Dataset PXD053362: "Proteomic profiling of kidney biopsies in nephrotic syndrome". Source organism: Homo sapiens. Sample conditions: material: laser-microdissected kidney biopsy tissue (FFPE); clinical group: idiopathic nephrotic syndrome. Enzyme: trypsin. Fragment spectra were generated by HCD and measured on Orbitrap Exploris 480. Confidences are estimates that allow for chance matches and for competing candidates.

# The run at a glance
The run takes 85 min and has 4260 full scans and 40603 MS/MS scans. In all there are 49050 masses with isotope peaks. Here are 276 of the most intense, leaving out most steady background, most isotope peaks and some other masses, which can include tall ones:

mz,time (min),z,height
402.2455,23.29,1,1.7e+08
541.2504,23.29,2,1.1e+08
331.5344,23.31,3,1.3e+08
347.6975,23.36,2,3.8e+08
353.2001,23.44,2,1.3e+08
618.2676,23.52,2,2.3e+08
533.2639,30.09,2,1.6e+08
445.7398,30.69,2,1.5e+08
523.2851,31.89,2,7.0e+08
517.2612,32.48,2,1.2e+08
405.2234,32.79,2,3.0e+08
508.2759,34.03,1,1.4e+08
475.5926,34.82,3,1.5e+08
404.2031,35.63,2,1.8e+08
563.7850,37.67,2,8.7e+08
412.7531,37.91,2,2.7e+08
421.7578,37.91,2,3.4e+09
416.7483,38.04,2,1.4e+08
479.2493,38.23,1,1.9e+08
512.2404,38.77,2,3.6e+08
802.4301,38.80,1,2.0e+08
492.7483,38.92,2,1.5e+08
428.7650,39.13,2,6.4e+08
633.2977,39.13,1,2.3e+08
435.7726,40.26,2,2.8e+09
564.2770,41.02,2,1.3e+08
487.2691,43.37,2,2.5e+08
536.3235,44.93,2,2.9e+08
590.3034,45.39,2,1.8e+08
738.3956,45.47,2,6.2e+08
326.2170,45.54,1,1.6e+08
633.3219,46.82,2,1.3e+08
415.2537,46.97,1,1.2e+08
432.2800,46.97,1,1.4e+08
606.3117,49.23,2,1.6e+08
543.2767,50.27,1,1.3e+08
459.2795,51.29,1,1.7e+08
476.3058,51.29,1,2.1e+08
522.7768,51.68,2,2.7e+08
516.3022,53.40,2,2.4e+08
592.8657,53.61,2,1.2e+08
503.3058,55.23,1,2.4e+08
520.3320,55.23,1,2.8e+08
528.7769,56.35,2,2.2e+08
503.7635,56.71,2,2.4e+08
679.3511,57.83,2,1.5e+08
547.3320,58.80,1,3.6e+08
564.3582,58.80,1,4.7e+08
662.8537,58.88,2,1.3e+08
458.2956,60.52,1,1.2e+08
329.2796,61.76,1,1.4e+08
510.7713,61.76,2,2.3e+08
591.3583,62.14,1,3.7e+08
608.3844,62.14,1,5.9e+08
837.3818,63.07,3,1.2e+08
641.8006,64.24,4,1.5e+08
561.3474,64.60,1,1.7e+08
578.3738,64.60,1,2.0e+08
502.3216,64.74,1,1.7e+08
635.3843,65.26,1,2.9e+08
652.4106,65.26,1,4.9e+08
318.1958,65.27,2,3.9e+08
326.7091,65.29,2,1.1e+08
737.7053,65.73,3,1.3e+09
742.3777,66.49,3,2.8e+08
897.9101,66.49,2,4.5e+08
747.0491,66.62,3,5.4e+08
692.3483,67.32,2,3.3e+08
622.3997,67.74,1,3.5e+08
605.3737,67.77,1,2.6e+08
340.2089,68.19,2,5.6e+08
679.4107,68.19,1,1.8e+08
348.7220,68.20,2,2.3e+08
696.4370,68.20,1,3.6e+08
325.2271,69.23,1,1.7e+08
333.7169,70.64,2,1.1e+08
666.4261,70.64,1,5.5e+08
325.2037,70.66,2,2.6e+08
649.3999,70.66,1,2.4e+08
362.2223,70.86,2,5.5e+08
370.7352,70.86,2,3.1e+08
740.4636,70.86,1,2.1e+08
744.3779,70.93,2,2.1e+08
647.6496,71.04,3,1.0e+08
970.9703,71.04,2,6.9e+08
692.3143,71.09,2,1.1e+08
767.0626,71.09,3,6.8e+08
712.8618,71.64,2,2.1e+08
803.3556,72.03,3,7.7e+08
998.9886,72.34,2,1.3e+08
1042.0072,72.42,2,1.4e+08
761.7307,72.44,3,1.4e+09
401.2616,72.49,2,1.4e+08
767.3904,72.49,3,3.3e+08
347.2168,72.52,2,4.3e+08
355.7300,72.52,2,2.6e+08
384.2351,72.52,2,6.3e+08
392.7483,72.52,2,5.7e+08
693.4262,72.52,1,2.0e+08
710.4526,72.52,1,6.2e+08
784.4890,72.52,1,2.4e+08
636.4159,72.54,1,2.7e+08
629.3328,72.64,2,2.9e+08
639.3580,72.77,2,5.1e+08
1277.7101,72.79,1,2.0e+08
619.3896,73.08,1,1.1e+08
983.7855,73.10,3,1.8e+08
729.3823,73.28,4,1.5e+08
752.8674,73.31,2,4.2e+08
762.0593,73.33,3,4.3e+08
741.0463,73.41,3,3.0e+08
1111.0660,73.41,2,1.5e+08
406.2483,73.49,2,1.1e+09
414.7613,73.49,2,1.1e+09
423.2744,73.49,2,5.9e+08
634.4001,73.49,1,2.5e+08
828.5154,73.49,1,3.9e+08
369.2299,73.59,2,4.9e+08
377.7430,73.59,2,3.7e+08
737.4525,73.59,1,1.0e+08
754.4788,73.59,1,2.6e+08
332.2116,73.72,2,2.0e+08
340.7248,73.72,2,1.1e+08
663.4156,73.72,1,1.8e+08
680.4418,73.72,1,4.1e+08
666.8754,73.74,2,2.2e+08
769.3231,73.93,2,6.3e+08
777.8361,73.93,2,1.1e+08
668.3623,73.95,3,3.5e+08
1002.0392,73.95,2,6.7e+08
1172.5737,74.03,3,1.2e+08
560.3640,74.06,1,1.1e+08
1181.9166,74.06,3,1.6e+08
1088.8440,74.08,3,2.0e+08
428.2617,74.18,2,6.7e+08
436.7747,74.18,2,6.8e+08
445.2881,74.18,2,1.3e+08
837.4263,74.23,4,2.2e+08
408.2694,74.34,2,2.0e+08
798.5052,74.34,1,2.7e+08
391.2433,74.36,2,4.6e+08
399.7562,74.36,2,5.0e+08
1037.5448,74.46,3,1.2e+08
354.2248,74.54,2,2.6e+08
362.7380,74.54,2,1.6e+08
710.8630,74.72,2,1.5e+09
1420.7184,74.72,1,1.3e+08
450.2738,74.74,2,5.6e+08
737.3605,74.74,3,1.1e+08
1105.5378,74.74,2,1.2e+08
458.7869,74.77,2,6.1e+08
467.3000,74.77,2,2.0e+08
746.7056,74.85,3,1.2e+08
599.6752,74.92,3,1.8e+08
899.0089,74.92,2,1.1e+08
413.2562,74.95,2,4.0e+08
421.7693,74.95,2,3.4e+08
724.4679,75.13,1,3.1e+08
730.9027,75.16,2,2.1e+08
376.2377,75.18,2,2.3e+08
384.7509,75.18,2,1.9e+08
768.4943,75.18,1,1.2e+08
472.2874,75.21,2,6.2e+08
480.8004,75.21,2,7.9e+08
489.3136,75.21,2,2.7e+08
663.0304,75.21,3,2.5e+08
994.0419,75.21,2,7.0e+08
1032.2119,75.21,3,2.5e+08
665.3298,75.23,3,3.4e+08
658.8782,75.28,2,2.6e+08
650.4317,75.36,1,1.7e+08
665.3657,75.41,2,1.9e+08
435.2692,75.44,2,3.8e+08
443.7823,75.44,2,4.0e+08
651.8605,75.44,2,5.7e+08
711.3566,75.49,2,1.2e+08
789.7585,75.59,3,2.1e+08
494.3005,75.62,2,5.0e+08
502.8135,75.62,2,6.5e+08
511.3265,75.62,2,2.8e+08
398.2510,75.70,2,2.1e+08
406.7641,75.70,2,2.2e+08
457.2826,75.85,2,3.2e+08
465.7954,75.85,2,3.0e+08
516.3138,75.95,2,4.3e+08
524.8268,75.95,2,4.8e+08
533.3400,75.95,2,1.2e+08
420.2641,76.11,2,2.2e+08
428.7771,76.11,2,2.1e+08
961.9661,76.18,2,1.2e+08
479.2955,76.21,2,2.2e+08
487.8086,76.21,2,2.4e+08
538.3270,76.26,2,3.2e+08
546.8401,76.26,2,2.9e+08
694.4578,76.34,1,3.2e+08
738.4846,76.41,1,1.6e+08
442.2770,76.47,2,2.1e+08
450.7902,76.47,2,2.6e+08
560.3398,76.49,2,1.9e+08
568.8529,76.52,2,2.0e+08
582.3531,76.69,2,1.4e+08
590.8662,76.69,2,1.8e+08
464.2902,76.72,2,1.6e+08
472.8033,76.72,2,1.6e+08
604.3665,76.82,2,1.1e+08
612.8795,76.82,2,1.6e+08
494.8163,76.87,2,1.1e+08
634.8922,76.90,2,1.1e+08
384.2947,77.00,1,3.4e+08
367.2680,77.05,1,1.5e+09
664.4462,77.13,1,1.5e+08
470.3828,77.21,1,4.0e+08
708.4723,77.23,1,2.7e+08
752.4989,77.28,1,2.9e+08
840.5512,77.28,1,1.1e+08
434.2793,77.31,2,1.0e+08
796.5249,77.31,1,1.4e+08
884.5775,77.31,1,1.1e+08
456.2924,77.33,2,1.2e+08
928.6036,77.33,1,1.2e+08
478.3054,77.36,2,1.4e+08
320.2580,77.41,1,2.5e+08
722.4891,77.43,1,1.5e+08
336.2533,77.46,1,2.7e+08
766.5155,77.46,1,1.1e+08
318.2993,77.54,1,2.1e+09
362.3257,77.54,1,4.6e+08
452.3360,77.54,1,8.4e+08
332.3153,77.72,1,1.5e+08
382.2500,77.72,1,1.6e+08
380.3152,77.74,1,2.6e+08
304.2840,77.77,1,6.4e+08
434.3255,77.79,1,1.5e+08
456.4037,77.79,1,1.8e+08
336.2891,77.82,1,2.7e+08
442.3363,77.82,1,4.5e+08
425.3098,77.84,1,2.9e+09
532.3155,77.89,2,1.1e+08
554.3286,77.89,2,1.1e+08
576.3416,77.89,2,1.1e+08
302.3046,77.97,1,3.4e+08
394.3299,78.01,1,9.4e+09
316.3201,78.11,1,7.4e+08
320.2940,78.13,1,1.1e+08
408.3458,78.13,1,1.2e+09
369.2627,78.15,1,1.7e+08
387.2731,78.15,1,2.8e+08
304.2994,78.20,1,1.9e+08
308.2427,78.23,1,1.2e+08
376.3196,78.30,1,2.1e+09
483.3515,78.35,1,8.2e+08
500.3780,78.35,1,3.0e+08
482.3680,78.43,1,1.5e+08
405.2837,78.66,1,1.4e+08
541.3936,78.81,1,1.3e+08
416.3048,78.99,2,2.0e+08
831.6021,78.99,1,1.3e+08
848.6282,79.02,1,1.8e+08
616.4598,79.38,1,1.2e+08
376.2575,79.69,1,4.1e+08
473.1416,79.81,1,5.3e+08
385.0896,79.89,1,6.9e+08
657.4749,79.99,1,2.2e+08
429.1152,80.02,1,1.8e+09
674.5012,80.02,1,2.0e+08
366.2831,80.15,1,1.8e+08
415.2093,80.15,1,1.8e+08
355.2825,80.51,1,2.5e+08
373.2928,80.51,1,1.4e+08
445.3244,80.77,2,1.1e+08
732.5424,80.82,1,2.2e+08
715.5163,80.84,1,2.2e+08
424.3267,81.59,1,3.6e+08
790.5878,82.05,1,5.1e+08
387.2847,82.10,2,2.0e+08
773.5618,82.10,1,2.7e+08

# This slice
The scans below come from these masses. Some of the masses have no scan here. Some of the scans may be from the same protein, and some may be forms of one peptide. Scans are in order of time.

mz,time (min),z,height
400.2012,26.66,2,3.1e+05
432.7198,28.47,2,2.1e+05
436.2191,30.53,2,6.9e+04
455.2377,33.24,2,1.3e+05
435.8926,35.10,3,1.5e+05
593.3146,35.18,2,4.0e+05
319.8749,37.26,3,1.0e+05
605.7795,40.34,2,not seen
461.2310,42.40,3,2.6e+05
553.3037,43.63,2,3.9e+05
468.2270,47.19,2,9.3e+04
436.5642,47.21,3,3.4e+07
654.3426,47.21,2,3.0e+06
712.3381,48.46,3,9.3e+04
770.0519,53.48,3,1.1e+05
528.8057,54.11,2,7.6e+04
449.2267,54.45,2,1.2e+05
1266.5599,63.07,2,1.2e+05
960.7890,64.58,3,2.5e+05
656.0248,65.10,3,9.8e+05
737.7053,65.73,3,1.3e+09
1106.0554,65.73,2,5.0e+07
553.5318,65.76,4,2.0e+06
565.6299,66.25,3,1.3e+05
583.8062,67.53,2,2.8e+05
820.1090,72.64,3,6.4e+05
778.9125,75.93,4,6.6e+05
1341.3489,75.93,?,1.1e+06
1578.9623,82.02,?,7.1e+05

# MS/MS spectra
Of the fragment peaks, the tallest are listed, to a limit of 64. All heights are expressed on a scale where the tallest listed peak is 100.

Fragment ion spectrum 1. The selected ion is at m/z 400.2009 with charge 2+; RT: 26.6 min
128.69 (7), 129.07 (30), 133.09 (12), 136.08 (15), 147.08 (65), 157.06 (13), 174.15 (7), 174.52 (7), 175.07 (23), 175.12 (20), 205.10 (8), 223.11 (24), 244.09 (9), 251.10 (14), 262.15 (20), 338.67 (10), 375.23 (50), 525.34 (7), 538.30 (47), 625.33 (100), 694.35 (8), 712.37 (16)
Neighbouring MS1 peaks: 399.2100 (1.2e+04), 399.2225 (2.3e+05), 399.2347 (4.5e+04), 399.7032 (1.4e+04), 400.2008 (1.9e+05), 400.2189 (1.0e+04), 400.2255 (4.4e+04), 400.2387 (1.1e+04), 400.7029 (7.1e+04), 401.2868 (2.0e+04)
Shortlist:
  SSSYLSR (99%)
From: Keratin, type I cytoskeletal 9 (KRT9, P35527) (or a close relative), a common contaminant
Identified fragments: {"imm. Y": 136.08, "a2": 147.08, "b2-H2O": 157.06, "b2": 175.07, "y1": 175.12, "internal SY-CO": 223.11, "b3-H2O": 244.09, "internal SY": 251.10, "y2": 262.15, "y3": 375.23, "y4": 538.30, "y5": 625.33, "y6-H2O": 694.35, "y6": 712.37}

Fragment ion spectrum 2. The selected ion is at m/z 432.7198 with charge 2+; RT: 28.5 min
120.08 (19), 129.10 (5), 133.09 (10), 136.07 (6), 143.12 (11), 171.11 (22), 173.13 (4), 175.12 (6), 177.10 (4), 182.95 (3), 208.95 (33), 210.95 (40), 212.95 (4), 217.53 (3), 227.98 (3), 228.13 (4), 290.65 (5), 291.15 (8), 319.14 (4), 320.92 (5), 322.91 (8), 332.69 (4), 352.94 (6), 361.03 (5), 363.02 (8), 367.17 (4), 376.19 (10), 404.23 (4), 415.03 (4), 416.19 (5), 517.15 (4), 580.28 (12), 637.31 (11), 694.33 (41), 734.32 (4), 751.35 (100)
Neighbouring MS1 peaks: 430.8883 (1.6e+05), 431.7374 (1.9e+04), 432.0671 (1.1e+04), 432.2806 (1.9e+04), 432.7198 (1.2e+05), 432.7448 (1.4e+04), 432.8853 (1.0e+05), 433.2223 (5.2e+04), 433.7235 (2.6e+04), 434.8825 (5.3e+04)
Shortlist:
  LGGGFGGGSR (99%)
From: Keratin, type I cytoskeletal 9 (KRT9, P35527) (or a close relative), a common contaminant
Identified fragments: {"imm. F": 120.08, "a2": 143.12, "b2": 171.11, "y1": 175.12, "b3": 228.13, "y6^2+": 290.65, "y9-H2O^2+": 367.17, "y4": 376.19, "y5-NH3": 416.19, "y6": 580.28, "y7": 637.31, "y8": 694.33, "y9-NH3": 734.32, "y9": 751.35}

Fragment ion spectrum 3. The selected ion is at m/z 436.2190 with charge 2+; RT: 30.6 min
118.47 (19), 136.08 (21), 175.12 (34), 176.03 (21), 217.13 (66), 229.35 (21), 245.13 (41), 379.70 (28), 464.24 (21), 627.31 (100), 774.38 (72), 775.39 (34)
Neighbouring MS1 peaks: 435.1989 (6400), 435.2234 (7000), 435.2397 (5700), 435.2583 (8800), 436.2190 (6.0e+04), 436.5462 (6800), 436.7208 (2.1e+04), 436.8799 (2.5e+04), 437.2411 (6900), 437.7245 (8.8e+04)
Shortlist:
  PFYSTTR (99%)
From: Alpha-2-macroglobulin-like protein 1 (A2ML1, A8K2U0)
Identified fragments: {"imm. Y": 136.08, "y1": 175.12, "a2": 217.13, "b2": 245.13, "y4": 464.24, "y5": 627.31, "y6": 774.38}

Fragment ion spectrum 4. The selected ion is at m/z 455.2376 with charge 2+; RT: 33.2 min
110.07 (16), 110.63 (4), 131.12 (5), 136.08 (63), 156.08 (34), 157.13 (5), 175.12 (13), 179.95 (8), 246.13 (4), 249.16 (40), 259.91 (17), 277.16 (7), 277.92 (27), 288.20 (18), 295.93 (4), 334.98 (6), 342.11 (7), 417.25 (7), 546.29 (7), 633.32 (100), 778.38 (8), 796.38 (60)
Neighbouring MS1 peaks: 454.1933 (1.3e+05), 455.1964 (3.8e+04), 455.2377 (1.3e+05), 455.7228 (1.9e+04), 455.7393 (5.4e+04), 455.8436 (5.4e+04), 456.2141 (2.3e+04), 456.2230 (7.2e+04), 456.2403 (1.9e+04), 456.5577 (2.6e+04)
Shortlist:
  IYSEELR (99%)
From: Prelamin-A/C (LMNA, P02545)
Identified fragments: {"imm. Y": 136.08, "y1": 175.12, "a2": 249.16, "b2": 277.16, "y2": 288.20, "y3": 417.25, "y4": 546.29, "y5": 633.32, "y6-H2O": 778.38, "y6": 796.38}

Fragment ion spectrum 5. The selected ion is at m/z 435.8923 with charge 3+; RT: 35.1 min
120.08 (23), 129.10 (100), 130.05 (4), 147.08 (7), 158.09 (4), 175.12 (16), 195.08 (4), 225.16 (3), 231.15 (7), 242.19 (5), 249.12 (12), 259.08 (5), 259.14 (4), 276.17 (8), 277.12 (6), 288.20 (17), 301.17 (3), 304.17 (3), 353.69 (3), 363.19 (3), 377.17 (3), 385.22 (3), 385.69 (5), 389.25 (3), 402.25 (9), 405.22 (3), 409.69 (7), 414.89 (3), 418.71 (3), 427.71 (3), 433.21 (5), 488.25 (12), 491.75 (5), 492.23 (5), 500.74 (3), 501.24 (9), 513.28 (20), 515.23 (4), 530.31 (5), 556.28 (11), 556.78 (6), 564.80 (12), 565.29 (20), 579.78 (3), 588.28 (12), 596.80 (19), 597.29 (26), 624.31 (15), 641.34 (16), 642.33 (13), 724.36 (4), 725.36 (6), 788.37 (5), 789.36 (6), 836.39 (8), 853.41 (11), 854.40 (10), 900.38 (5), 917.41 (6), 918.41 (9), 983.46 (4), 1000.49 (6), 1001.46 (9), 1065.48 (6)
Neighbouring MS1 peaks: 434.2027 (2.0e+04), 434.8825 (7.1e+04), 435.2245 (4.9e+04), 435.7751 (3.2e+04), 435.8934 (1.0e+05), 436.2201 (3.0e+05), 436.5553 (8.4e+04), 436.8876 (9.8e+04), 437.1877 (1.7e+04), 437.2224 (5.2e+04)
Shortlist:
  IKFEM[Oxidation]E[Dehydrated]QNLR (90%)
From: Keratin, type I cytoskeletal 9 (KRT9, P35527) (or a close relative), a common contaminant
Identified fragments: {"imm. F": 120.08, "y1-NH3": 158.09, "y1": 175.12, "b2-NH3": 225.16, "b2": 242.19, "y2": 288.20, "y3-NH3": 385.22, "y6-H2O^2+": 385.69, "b3": 389.25, "y3": 402.25, "internal KFE": 405.22, "b8-H2O^2+": 500.74, "y4-NH3": 513.28, "y4": 530.31, "y9-CH4SO^2+": 564.80, "y9-NH3^2+": 588.28, "y9^2+": 596.80, "y5-NH3": 624.31, "y5": 641.34, "y6": 788.37, "y7-CH4SO": 853.41, "y7-NH3": 900.38, "y7": 917.41, "y8-CH4SO": 1000.49, "b8-NH3": 1001.46}

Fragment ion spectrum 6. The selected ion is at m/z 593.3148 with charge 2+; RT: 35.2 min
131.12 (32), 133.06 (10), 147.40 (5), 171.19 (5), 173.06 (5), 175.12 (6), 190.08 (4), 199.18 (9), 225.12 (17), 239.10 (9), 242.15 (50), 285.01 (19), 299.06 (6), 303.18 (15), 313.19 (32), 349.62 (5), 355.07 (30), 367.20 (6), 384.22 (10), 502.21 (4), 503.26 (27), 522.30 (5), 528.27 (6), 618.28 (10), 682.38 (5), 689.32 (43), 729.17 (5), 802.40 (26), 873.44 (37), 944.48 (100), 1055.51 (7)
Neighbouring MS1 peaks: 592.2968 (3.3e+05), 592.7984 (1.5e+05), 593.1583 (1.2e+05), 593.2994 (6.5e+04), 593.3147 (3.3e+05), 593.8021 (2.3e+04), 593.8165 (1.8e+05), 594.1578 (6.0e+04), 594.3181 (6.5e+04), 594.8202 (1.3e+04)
Shortlist:
  LQAAIADAEQR (99%)
From: Keratin, type II cytoskeletal 6A (KRT6A, P02538) (or a close relative), a common contaminant
Identified fragments: {"y1": 175.12, "b2-NH3": 225.12, "b2": 242.15, "y2": 303.18, "b3": 313.19, "b4-NH3": 367.20, "b4": 384.22, "y4": 503.26, "y10-NH3^2+": 528.27, "y5": 618.28, "y6": 689.32, "y7": 802.40, "y8": 873.44, "y9": 944.48, "y10-NH3": 1055.51}

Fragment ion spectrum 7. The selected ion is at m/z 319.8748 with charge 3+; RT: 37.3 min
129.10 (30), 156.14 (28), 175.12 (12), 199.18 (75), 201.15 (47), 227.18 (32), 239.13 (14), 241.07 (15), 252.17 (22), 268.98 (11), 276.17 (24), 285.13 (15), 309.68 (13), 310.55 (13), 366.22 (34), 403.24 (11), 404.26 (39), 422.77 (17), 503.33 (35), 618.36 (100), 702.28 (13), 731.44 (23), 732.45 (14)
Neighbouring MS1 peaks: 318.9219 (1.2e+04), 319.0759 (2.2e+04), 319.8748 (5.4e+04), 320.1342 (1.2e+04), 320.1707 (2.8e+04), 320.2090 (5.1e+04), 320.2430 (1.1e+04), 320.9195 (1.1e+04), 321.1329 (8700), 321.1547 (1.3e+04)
Shortlist:
  ILLDVKTR (99%)
From: Keratin, type I cytoskeletal 14 (KRT14, P02533) (or a close relative), a common contaminant
Identified fragments: {"y1": 175.12, "a2": 199.18, "b2": 227.18, "y4^2+": 252.17, "y2": 276.17, "y5^2+": 309.68, "y6^2+": 366.22, "y3": 404.26, "y7^2+": 422.77, "y4": 503.33, "y5": 618.36, "y6": 731.44}

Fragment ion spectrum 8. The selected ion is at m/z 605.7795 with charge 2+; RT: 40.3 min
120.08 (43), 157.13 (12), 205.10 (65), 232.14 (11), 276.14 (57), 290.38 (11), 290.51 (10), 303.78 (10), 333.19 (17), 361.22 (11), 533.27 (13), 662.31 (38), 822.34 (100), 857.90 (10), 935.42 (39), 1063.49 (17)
Shortlist:
  FGALC[Carbamidomethyl]EAETGR (99%)
From: Agrin (AGRN, O00468)
Identified fragments: {"imm. F": 120.08, "b2": 205.10, "y2": 232.14, "b3": 276.14, "y3": 333.19, "y5": 533.27, "y6": 662.31, "y7": 822.34, "y8": 935.42, "y10": 1063.49}

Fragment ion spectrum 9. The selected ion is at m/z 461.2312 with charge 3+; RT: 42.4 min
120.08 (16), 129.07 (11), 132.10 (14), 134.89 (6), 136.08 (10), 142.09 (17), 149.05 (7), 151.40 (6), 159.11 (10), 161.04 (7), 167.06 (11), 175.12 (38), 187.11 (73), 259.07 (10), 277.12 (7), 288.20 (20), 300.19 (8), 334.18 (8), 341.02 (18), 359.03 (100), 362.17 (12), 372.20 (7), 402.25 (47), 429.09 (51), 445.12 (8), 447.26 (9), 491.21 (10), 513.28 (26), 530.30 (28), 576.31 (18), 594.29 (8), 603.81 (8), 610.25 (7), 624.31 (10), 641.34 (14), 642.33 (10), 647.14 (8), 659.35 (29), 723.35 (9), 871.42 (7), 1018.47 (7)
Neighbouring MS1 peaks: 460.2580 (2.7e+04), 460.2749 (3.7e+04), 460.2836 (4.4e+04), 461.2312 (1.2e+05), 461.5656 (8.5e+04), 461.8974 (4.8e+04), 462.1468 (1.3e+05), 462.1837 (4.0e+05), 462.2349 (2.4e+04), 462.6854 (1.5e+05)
Compared with scan 5, this peptide measures about 76.02 Da heavier. The peaks in common include scan 5's y1, y2, y3 and y4.
Shortlist:
  IK[Carboxymethyl]FEM[Oxidation]EQNLR (70%)
From: Keratin, type I cytoskeletal 9 (KRT9, P35527) (or a close relative), a common contaminant, if the peptide is right
Identified fragments: {"imm. F": 120.08, "b2-NH3^2+": 142.09, "y1": 175.12, "y2": 288.20, "b2": 300.19, "b5^2+": 362.17, "y3": 402.25, "b3": 447.26, "y4-NH3": 513.28, "y4": 530.30, "b4": 576.31, "y5-H2O": 641.34, "y5": 659.35, "y7-CH4SO": 871.42}

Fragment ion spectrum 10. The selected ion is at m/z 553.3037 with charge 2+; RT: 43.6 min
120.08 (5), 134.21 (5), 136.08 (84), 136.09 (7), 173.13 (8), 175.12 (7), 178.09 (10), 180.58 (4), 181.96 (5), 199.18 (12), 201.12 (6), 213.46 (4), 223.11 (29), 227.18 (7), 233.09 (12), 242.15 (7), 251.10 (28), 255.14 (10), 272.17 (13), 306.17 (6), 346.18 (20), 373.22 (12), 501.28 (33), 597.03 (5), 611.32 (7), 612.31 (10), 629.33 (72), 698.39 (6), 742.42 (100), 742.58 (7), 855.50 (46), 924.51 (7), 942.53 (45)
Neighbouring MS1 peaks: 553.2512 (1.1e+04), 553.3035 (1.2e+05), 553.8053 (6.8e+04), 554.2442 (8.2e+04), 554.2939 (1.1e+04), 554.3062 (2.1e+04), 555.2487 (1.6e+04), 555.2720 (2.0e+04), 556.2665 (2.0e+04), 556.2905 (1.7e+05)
Shortlist:
  YSILQQTPR (99%)
From: Desmocollin-3 (DSC3, Q14574), a common contaminant
Identified fragments: {"imm. Y": 136.08, "internal SI-CO": 173.13, "y1": 175.12, "internal SI": 201.12, "a2": 223.11, "b2-H2O": 233.09, "internal LQ": 242.15, "b2": 251.10, "y2-NH3": 255.14, "y2": 272.17, "y5-H2O^2+": 306.17, "b3-H2O": 346.18, "y3": 373.22, "y4": 501.28, "y5-H2O": 611.32, "y5-NH3": 612.31, "y5": 629.33, "y6": 742.42, "y7": 855.50, "y8": 942.53}

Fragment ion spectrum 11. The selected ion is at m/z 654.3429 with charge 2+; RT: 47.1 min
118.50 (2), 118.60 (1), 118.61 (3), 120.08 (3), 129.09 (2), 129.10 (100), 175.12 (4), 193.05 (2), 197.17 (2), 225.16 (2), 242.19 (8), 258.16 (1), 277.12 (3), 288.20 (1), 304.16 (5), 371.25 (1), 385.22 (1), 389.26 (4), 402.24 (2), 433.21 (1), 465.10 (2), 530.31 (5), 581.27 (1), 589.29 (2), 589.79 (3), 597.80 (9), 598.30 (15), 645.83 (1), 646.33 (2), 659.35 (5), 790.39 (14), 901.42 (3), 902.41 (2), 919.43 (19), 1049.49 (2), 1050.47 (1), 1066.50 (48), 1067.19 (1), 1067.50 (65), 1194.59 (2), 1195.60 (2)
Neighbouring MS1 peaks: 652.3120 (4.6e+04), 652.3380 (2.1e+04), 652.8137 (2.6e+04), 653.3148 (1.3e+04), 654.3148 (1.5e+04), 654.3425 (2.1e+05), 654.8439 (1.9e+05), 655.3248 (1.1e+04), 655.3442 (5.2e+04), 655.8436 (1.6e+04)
Against scan 5, the neutral mass is about 2.02 Da heavier. Recurring here: scan 5's b2, b3, y1, y2, y3 and y4. Shifted by that mass, divided by the ion's charge: scan 5's y6 to 790.39, y7 to 919.43, y9^2+ to 597.80.
Shortlist:
  IKFEMEQNLR (99%)
From: Keratin, type I cytoskeletal 9 (KRT9, P35527) (or a close relative), a common contaminant
Identified fragments: {"imm. F": 120.08, "y1": 175.12, "b2-NH3": 225.16, "b2": 242.19, "y2": 288.20, "b3-H2O": 371.25, "y3-NH3": 385.22, "b3": 389.26, "y3": 402.24, "y4": 530.31, "y9-NH3^2+": 589.29, "y9^2+": 597.80, "prec-NH3^2+": 645.83, "prec-NH3^2+ isotope": 646.33, "y5": 659.35, "y6": 790.39, "y7-H2O": 901.42, "y7-NH3": 902.41, "y7": 919.43, "y8": 1066.50, "y9": 1194.59, "y9 isotope": 1195.60}

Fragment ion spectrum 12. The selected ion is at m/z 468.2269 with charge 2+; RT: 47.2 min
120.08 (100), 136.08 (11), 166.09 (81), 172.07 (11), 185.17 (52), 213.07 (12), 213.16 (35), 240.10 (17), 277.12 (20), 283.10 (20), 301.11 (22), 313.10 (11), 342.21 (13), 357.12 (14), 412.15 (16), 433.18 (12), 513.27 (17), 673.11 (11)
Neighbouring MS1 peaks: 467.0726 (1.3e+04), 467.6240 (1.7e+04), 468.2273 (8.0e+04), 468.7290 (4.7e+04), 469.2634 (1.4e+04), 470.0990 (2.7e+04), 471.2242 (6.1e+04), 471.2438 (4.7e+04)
Shortlist:
  VLEGNEQF (98%)
From: Trypsin (P00761, Sus scrofa) (or a close relative), a common contaminant
Identified fragments: {"imm. F": 120.08, "y1": 166.09, "internal GN": 172.07, "a2": 185.17, "b2": 213.16, "y2-NH3": 277.12, "internal EGN-H2O": 283.10, "internal EGN": 301.11, "b3": 342.21, "b5": 513.27}

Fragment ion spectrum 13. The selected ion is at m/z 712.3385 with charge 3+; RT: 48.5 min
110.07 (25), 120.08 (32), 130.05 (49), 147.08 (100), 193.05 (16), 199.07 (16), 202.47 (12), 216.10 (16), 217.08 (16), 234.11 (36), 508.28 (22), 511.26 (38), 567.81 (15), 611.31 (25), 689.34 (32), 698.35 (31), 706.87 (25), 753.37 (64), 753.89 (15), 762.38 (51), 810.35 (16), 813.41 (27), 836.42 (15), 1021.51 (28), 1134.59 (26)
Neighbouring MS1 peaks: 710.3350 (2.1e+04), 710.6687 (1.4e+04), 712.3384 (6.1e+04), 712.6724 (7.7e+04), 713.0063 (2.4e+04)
Shortlist:
  RLLEGEDAHLSSSQFSSGSQ (90%)
From: Keratin, type I cytoskeletal 14 (KRT14, P02533) (or a close relative), a common contaminant
Identified fragments: {"imm. H": 110.07, "imm. F": 120.08, "y1-NH3": 130.05, "y1": 147.08, "y2-H2O": 216.10, "y2-NH3": 217.08, "y2": 234.11, "b9^2+": 511.26, "b10^2+": 567.81, "b11^2+": 611.31, "b13-H2O^2+": 689.34, "b13^2+": 698.35, "b14-H2O^2+": 753.37, "b14^2+": 762.38, "b7": 813.41, "b9": 1021.51, "b10": 1134.59}

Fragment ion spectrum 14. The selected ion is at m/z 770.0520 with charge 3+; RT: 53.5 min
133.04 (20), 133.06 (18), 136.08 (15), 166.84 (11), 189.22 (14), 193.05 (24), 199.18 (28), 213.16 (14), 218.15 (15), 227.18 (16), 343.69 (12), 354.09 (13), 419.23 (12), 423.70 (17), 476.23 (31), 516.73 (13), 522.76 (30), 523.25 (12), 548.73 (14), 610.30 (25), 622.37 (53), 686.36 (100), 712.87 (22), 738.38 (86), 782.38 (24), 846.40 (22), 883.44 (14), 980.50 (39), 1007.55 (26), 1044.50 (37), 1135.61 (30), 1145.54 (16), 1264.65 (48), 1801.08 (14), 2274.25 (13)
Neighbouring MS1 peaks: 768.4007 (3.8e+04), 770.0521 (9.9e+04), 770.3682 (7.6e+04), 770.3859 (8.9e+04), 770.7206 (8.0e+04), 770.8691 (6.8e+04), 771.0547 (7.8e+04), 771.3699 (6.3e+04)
Shortlist:
  LLVLHSQTDQEPTC[Carbamidomethyl]PLGM[Oxidation]PR (65%)
  LLVLHSQTDQEPTC[Carbamidomethyl]PLGMP[Oxidation]R (25%)
From: Collagen alpha-4(IV) chain (COL4A4, P53420)
Identified fragments for the first candidate: {"imm. C(cam)": 133.04, "a2": 199.18, "internal LV": 213.16, "b2": 227.18, "y6^2+": 343.69, "y7^2+": 423.70, "y4": 476.23, "y9^2+": 522.76, "y6-CH4SO": 622.37, "y6": 686.36, "y7": 846.40, "y8-CH4SO": 883.44, "y9-CH4SO": 980.50, "b9": 1007.55, "y9": 1044.50, "b10": 1135.61, "b11": 1264.65}

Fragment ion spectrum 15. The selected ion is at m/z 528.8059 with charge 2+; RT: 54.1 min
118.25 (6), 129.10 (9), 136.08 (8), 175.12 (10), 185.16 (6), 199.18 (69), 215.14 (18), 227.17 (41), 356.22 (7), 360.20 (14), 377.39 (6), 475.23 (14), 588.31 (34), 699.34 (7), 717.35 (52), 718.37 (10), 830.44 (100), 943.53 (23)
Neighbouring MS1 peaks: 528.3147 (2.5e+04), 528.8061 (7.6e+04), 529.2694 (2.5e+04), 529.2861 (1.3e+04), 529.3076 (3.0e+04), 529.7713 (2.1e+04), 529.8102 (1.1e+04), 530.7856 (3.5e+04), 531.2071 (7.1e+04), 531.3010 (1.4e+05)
Shortlist:
  LLQ[Deamidated]IGNELR (95%)
From: CREB3 regulatory factor (CREBRF, Q8IUR6)
Identified fragments: {"y1": 175.12, "a2": 199.18, "b2": 227.17, "b3": 356.22, "y5": 588.31, "y7": 830.44, "y8": 943.53}

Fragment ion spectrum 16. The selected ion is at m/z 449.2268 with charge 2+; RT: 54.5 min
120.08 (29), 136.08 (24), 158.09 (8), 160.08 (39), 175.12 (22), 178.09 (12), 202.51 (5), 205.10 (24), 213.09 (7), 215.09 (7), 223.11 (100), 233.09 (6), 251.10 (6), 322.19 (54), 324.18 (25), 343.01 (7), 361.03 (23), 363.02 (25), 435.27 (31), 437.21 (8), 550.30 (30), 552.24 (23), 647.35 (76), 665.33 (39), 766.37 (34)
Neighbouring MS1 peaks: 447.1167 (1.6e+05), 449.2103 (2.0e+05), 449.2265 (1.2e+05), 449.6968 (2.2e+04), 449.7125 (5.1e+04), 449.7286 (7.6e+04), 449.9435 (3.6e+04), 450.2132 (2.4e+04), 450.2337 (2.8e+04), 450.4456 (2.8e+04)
Shortlist:
  SYPDFLR (95%)
From: Allograft inflammatory factor 1 (AIF1, P55008)
Identified fragments: {"imm. F": 120.08, "imm. Y": 136.08, "y1-NH3": 158.09, "y1": 175.12, "internal PD": 213.09, "a2": 223.11, "b2-H2O": 233.09, "b2": 251.10, "y5^2+": 324.18, "y3": 435.27, "y4": 550.30, "y5": 647.35}

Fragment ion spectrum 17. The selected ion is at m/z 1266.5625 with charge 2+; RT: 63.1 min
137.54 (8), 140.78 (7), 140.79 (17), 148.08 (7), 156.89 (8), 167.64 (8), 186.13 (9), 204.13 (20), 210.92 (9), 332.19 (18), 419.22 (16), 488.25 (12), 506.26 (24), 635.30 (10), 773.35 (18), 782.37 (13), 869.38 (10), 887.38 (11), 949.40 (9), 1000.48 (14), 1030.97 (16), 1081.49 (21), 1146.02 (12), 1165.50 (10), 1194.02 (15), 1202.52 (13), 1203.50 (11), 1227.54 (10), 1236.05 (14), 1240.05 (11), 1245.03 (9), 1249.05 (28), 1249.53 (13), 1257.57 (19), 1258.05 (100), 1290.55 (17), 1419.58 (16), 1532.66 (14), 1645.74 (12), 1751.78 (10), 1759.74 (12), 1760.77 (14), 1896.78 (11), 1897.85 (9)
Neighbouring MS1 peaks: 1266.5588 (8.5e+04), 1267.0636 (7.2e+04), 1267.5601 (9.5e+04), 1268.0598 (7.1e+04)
Shortlist:
  EIETYHNLLEGGQEDFESSGAGK and a sodium ion in place of a proton (+21.982 Da), position not fixed by the fragments (40%)
From: Keratin, type I cytoskeletal 9 (KRT9, P35527) (or a close relative), a common contaminant, if the peptide is right
Identified fragments: {"y2-H2O": 186.13, "y2": 204.13, "y4": 332.19, "y5": 419.22, "y6-H2O": 488.25, "y6": 506.26, "y7": 635.30, "b6": 773.35, "y8": 782.37, "b7-H2O": 869.38, "b7": 887.38, "b16^2+": 949.40, "b8": 1000.48, "prec-H2O^2+": 1257.57, "prec-NH3^2+": 1258.05, "y14": 1419.58, "y15": 1532.66, "y16": 1645.74, "y17": 1759.74, "b16": 1897.85}

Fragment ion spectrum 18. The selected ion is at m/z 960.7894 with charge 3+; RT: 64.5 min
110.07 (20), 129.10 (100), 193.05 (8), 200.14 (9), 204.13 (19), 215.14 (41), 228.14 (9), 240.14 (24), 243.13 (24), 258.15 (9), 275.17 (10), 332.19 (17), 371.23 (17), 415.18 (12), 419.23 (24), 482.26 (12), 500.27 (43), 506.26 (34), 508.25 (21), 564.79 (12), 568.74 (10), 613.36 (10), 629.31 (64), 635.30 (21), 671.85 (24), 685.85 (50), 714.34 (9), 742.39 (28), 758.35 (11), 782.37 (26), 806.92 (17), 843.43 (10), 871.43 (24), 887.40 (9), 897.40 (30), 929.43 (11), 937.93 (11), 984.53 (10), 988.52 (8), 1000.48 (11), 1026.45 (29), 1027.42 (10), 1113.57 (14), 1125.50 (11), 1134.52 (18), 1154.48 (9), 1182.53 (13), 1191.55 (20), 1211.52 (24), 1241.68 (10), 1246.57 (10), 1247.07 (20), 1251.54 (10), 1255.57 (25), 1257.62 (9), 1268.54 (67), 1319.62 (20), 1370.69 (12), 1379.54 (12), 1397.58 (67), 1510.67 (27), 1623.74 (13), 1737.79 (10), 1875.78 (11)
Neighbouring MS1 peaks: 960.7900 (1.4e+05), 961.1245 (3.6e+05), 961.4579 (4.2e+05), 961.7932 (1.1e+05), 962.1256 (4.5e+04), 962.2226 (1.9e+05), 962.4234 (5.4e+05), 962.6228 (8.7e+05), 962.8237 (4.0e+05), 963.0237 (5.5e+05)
Shortlist:
  LEKEIETYHNLLEGGQEDFESSGAGK (99%)
From: Keratin, type I cytoskeletal 9 (KRT9, P35527) (or a close relative), a common contaminant
Identified fragments: {"imm. H": 110.07, "y1-H2O": 129.10, "y2": 204.13, "a2": 215.14, "internal NL": 228.14, "b2": 243.13, "y3-NH3": 258.15, "y3": 275.17, "y4": 332.19, "b3": 371.23, "y5": 419.23, "b4-H2O": 482.26, "b4": 500.27, "y6": 506.26, "y11-H2O^2+": 568.74, "b5": 613.36, "b10^2+": 629.31, "y7": 635.30, "b11^2+": 685.85, "b6": 742.39, "y8": 782.37, "b13^2+": 806.92, "b7": 843.43, "y9": 897.40, "y18-NH3^2+": 929.43, "y18^2+": 937.93, "y10": 1026.45, "y21-H2O^2+": 1125.50, "y21^2+": 1134.52, "y11": 1154.48, "y22-NH3^2+": 1182.53, "y12": 1211.52, "y23-H2O^2+": 1246.57, "y23-NH3^2+": 1247.07, "y23^2+": 1255.57, "b10": 1257.62, "y13": 1268.54, "y24^2+": 1319.62, "b11": 1370.69, "y14": 1397.58, "y15": 1510.67, "y16": 1623.74, "y17": 1737.79}

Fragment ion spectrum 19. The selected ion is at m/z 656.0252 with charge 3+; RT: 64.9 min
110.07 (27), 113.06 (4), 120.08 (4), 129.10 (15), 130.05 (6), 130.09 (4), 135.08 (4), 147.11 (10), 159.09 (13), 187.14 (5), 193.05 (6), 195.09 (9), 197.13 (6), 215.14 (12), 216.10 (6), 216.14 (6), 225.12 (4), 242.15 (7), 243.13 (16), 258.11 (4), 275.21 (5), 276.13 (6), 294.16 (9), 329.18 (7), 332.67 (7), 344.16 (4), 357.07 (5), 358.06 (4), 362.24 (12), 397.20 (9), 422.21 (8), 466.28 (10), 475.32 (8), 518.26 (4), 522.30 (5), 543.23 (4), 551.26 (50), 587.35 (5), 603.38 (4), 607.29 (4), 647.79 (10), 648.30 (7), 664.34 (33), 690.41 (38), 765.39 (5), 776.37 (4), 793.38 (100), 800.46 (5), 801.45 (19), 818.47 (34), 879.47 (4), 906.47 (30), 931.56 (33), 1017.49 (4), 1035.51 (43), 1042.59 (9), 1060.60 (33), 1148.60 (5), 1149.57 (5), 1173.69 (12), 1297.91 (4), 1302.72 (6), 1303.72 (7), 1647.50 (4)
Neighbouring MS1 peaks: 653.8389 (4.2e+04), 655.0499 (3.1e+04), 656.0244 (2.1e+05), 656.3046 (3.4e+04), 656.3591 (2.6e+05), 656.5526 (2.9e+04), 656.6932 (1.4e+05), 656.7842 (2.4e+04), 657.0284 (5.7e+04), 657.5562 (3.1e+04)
Shortlist:
  HGVQELEIELQSQLSKK (99%)
From: Keratin, type I cytoskeletal 9 (KRT9, P35527) (or a close relative), a common contaminant
Identified fragments: {"imm. H": 110.07, "y1-H2O": 129.10, "y1-NH3": 130.09, "y1": 147.11, "b2": 195.09, "internal EL-CO": 215.14, "internal QS": 216.10, "internal SK": 216.14, "internal EL-H2O": 225.12, "internal LQ": 242.15, "internal EL": 243.13, "internal QE": 258.11, "y2": 275.21, "b5^2+": 276.13, "b3": 294.16, "internal LQS": 329.18, "b6^2+": 332.67, "internal QSQ": 344.16, "y3": 362.24, "b7^2+": 397.20, "b4": 422.21, "y8^2+": 466.28, "y4": 475.32, "b9^2+": 518.26, "y9-NH3^2+": 522.30, "b5": 551.26, "y10^2+": 587.35, "y5": 603.38, "b6": 664.34, "y6": 690.41, "a7": 765.39, "b7": 793.38, "y7-H2O": 800.46, "y7-NH3": 801.45, "y7": 818.47, "b8": 906.47, "y8": 931.56, "b9-H2O": 1017.49, "b9": 1035.51, "y9-H2O": 1042.59, "y9": 1060.60, "b10": 1148.60, "y10": 1173.69, "y11": 1302.72, "y11 isotope": 1303.72}

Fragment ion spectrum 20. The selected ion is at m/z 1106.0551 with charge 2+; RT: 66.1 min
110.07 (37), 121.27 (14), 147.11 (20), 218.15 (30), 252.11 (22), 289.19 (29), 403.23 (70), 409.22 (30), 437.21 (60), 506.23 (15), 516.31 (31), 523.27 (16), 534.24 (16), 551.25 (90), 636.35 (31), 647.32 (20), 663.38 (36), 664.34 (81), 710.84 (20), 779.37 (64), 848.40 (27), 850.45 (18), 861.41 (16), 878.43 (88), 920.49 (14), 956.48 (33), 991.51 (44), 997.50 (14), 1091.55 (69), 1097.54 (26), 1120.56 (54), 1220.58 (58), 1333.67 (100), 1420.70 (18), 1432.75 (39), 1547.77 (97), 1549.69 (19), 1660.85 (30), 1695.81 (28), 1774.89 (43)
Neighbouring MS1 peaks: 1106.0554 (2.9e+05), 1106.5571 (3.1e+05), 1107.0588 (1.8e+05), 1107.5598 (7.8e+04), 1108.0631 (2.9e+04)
Shortlist:
  LGEHNIDVLEGNEQFINAAK (99%)
From: Trypsin (P00761, Sus scrofa), a common contaminant
Identified fragments: {"imm. H": 110.07, "y1": 147.11, "y2": 218.15, "internal HN": 252.11, "y3": 289.19, "y4": 403.23, "a4": 409.22, "b4": 437.21, "y5": 516.31, "b5-NH3": 534.24, "b5": 551.25, "a6": 636.35, "b6-NH3": 647.32, "y6": 663.38, "b6": 664.34, "b13^2+": 710.84, "b7": 779.37, "b15^2+": 848.40, "b8-NH3": 861.41, "b8": 878.43, "y8": 920.49, "y17^2+": 956.48, "b9": 991.51, "b18^2+": 997.50, "y10": 1091.55, "prec-NH3^2+": 1097.54, "b10": 1120.56, "y11": 1220.58, "y12": 1333.67, "b13": 1420.70, "y13": 1432.75, "y14": 1547.77, "y15": 1660.85, "b15": 1695.81, "y16": 1774.89}

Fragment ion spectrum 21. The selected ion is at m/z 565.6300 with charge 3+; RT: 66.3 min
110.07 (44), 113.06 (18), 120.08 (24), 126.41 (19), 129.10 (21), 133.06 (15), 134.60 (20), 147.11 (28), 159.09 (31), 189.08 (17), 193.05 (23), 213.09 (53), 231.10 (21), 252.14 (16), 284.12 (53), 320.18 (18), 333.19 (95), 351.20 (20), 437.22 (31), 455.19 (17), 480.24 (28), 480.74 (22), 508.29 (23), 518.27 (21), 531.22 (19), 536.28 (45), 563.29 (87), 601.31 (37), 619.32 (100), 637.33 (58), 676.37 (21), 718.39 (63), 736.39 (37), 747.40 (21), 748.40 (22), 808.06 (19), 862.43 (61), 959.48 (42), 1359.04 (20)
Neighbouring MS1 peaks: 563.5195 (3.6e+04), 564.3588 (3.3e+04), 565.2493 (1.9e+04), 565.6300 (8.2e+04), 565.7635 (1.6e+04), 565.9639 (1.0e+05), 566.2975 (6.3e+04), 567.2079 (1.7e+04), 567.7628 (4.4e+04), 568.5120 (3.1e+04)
Shortlist:
  EAVHVTVPDAITEWK (99%)
From: Alpha-2-macroglobulin-like protein 1 (A2ML1, A8K2U0)
Identified fragments: {"imm. H": 110.07, "y1-H2O": 129.10, "y1": 147.11, "imm. W": 159.09, "internal PD": 213.09, "internal TE": 231.10, "internal PDA": 284.12, "y2": 333.19, "b4": 437.22, "y8^2+": 480.24, "b5-H2O": 518.27, "b5": 536.28, "y4": 563.29, "b6-H2O": 619.32, "b6": 637.33, "y5": 676.37, "b7-H2O": 718.39, "b7": 736.39, "y6": 747.40, "y7": 862.43, "y8": 959.48}

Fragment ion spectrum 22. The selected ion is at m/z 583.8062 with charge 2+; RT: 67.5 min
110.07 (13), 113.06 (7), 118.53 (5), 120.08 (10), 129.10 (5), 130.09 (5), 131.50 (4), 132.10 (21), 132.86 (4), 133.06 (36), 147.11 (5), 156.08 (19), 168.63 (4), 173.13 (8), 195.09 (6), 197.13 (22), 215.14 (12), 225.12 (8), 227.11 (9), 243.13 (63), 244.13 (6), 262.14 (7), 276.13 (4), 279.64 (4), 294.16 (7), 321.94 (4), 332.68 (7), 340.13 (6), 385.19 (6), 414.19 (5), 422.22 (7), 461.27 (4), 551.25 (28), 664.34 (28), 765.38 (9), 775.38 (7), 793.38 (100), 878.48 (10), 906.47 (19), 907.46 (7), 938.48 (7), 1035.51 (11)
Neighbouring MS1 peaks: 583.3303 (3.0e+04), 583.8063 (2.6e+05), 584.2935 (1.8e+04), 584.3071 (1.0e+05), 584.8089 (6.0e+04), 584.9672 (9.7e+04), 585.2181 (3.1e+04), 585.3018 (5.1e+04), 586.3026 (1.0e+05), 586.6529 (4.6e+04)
Against scan 19, this peptide measures about 799.46 Da lighter. The peaks in common include scan 19's b4, b5, b5^2+, b6, b6^2+, b7, b8 and b9. Shifted by that mass: scan 19's y8 to 132.10 (y1 here).
Shortlist:
  HGVQELEIEL (99%)
From: Keratin, type I cytoskeletal 9 (KRT9, P35527) (or a close relative), a common contaminant
Identified fragments: {"imm. H": 110.07, "y1": 132.10, "b2": 195.09, "y2-H2O": 243.13, "b5^2+": 276.13, "b3": 294.16, "b6^2+": 332.68, "b4": 422.22, "b5": 551.25, "b6": 664.34, "b7-H2O": 775.38, "b7": 793.38, "b8": 906.47, "b9": 1035.51}

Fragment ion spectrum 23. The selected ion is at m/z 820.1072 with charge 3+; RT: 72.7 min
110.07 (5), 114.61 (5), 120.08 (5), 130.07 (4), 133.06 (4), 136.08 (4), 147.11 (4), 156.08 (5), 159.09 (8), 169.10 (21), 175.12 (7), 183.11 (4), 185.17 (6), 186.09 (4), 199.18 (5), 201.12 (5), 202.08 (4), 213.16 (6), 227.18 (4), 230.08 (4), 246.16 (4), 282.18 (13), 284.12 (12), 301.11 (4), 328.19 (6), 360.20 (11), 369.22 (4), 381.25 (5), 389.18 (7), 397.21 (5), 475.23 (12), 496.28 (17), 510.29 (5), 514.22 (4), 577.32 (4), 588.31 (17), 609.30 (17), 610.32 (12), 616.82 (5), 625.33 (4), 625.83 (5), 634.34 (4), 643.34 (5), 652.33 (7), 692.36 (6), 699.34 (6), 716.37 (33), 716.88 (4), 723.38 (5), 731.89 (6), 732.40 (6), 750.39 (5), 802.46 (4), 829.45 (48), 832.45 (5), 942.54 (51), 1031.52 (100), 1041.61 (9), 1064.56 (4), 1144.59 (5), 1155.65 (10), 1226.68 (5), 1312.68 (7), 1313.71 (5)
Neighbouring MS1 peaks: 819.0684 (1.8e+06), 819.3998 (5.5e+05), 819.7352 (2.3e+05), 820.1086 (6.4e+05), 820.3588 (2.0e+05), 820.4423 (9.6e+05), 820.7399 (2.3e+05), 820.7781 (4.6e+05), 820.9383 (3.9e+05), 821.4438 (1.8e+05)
Shortlist:
  NK[Hex]ILTATVDNANVLLQIDNAR (85%)
From: Keratin, type I cytoskeletal 14 (KRT14, P02533) (or a close relative), a common contaminant
Identified fragments: {"y1": 175.12, "y2": 246.16, "internal DNA": 301.11, "y3": 360.20, "y4": 475.23, "y5": 588.31, "b10^2+": 616.82, "b11-H2O^2+": 643.34, "b11^2+": 652.33, "y6-NH3": 699.34, "y6": 716.37, "y7": 829.45, "y8": 942.54, "y9": 1041.61, "y10": 1155.65, "y11": 1226.68}

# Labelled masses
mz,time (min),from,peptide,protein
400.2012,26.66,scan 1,SSSYLSR,"KRT9 (or a close relative), a contaminant"
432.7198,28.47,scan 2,LGGGFGGGSR,"KRT9 (or a close relative), a contaminant"
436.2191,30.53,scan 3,PFYSTTR,A2ML1
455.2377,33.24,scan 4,IYSEELR,LMNA
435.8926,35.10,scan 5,IKFEM[Oxidation]E[Dehydrated]QNLR,"KRT9 (or a close relative), a contaminant"
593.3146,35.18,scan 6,LQAAIADAEQR,"KRT6A (or a close relative), a contaminant"
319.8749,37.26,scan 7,ILLDVKTR,"KRT14 (or a close relative), a contaminant"
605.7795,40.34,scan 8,FGALC[Carbamidomethyl]EAETGR,AGRN
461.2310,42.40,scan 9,IK[Carboxymethyl]FEM[Oxidation]EQNLR (uncertain),"KRT9 (or a close relative), a contaminant, if the peptide is right"
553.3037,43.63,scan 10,YSILQQTPR,"DSC3, a contaminant"
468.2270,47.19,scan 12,VLEGNEQF,"Trypsin (P00761) of Sus scrofa (or a close relative), a contaminant"
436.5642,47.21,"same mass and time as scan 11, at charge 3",IKFEMEQNLR,"KRT9 (or a close relative), a contaminant"
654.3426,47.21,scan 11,IKFEMEQNLR,"KRT9 (or a close relative), a contaminant"
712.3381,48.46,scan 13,RLLEGEDAHLSSSQFSSGSQ,"KRT14 (or a close relative), a contaminant"
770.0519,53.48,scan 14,LLVLHSQTDQEPTC[Carbamidomethyl]PLGM[Oxidation]PR (site uncertain),COL4A4
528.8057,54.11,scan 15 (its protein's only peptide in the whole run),LLQ[Deamidated]IGNELR,CREBRF (rests on one peptide)
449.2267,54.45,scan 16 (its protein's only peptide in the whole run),SYPDFLR,AIF1 (rests on one peptide)
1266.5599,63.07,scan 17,EIETYHNLLEGGQEDFESSGAGK with a sodium ion in place of a proton (+21.982 Da) (unlocalised) (only a guess),"KRT9 (or a close relative), a contaminant, if the peptide is right"
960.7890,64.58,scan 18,LEKEIETYHNLLEGGQEDFESSGAGK,"KRT9 (or a close relative), a contaminant"
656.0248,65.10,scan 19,HGVQELEIELQSQLSKK,"KRT9 (or a close relative), a contaminant"
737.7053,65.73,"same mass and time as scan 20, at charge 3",LGEHNIDVLEGNEQFINAAK,"Trypsin (P00761) of Sus scrofa, a contaminant"
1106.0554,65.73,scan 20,LGEHNIDVLEGNEQFINAAK,"Trypsin (P00761) of Sus scrofa, a contaminant"
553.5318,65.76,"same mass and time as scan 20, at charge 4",LGEHNIDVLEGNEQFINAAK,"Trypsin (P00761) of Sus scrofa, a contaminant"
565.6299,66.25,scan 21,EAVHVTVPDAITEWK,A2ML1
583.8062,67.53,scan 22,HGVQELEIEL,"KRT9 (or a close relative), a contaminant"
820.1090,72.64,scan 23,NK[Hex]ILTATVDNANVLLQIDNAR,"KRT14 (or a close relative), a contaminant"
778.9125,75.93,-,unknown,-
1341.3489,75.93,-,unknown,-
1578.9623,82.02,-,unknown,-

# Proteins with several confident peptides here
- Scans 1, 2, 5, 11, 18, 19 and 22: 6 peptides of Keratin, type I cytoskeletal 9 (KRT9, P35527), a common contaminant. These scans cover residues 7-13, 86-95, 241-250, 375-391 and 447-472 of its 623 residues. Scans 9 and 17 may belong here too.
- Scans 3 and 21: 2 peptides of Alpha-2-macroglobulin-like protein 1 (A2ML1, A8K2U0). These scans cover residues 444-450 and 750-764 of its 1454 residues.
- Scans 7, 13 and 23: 3 peptides of Keratin, type I cytoskeletal 14 (KRT14, P02533), a common contaminant. These scans cover residues 174-194, 400-407 and 417-436 of its 472 residues. 1 of the peptides could also come from a close relative.
- Scans 12 and 20: 2 peptides of Trypsin (P00761, Sus scrofa), a common contaminant. These scans cover residues 58-77 of its 231 residues. 1 of the peptides could also come from a close relative.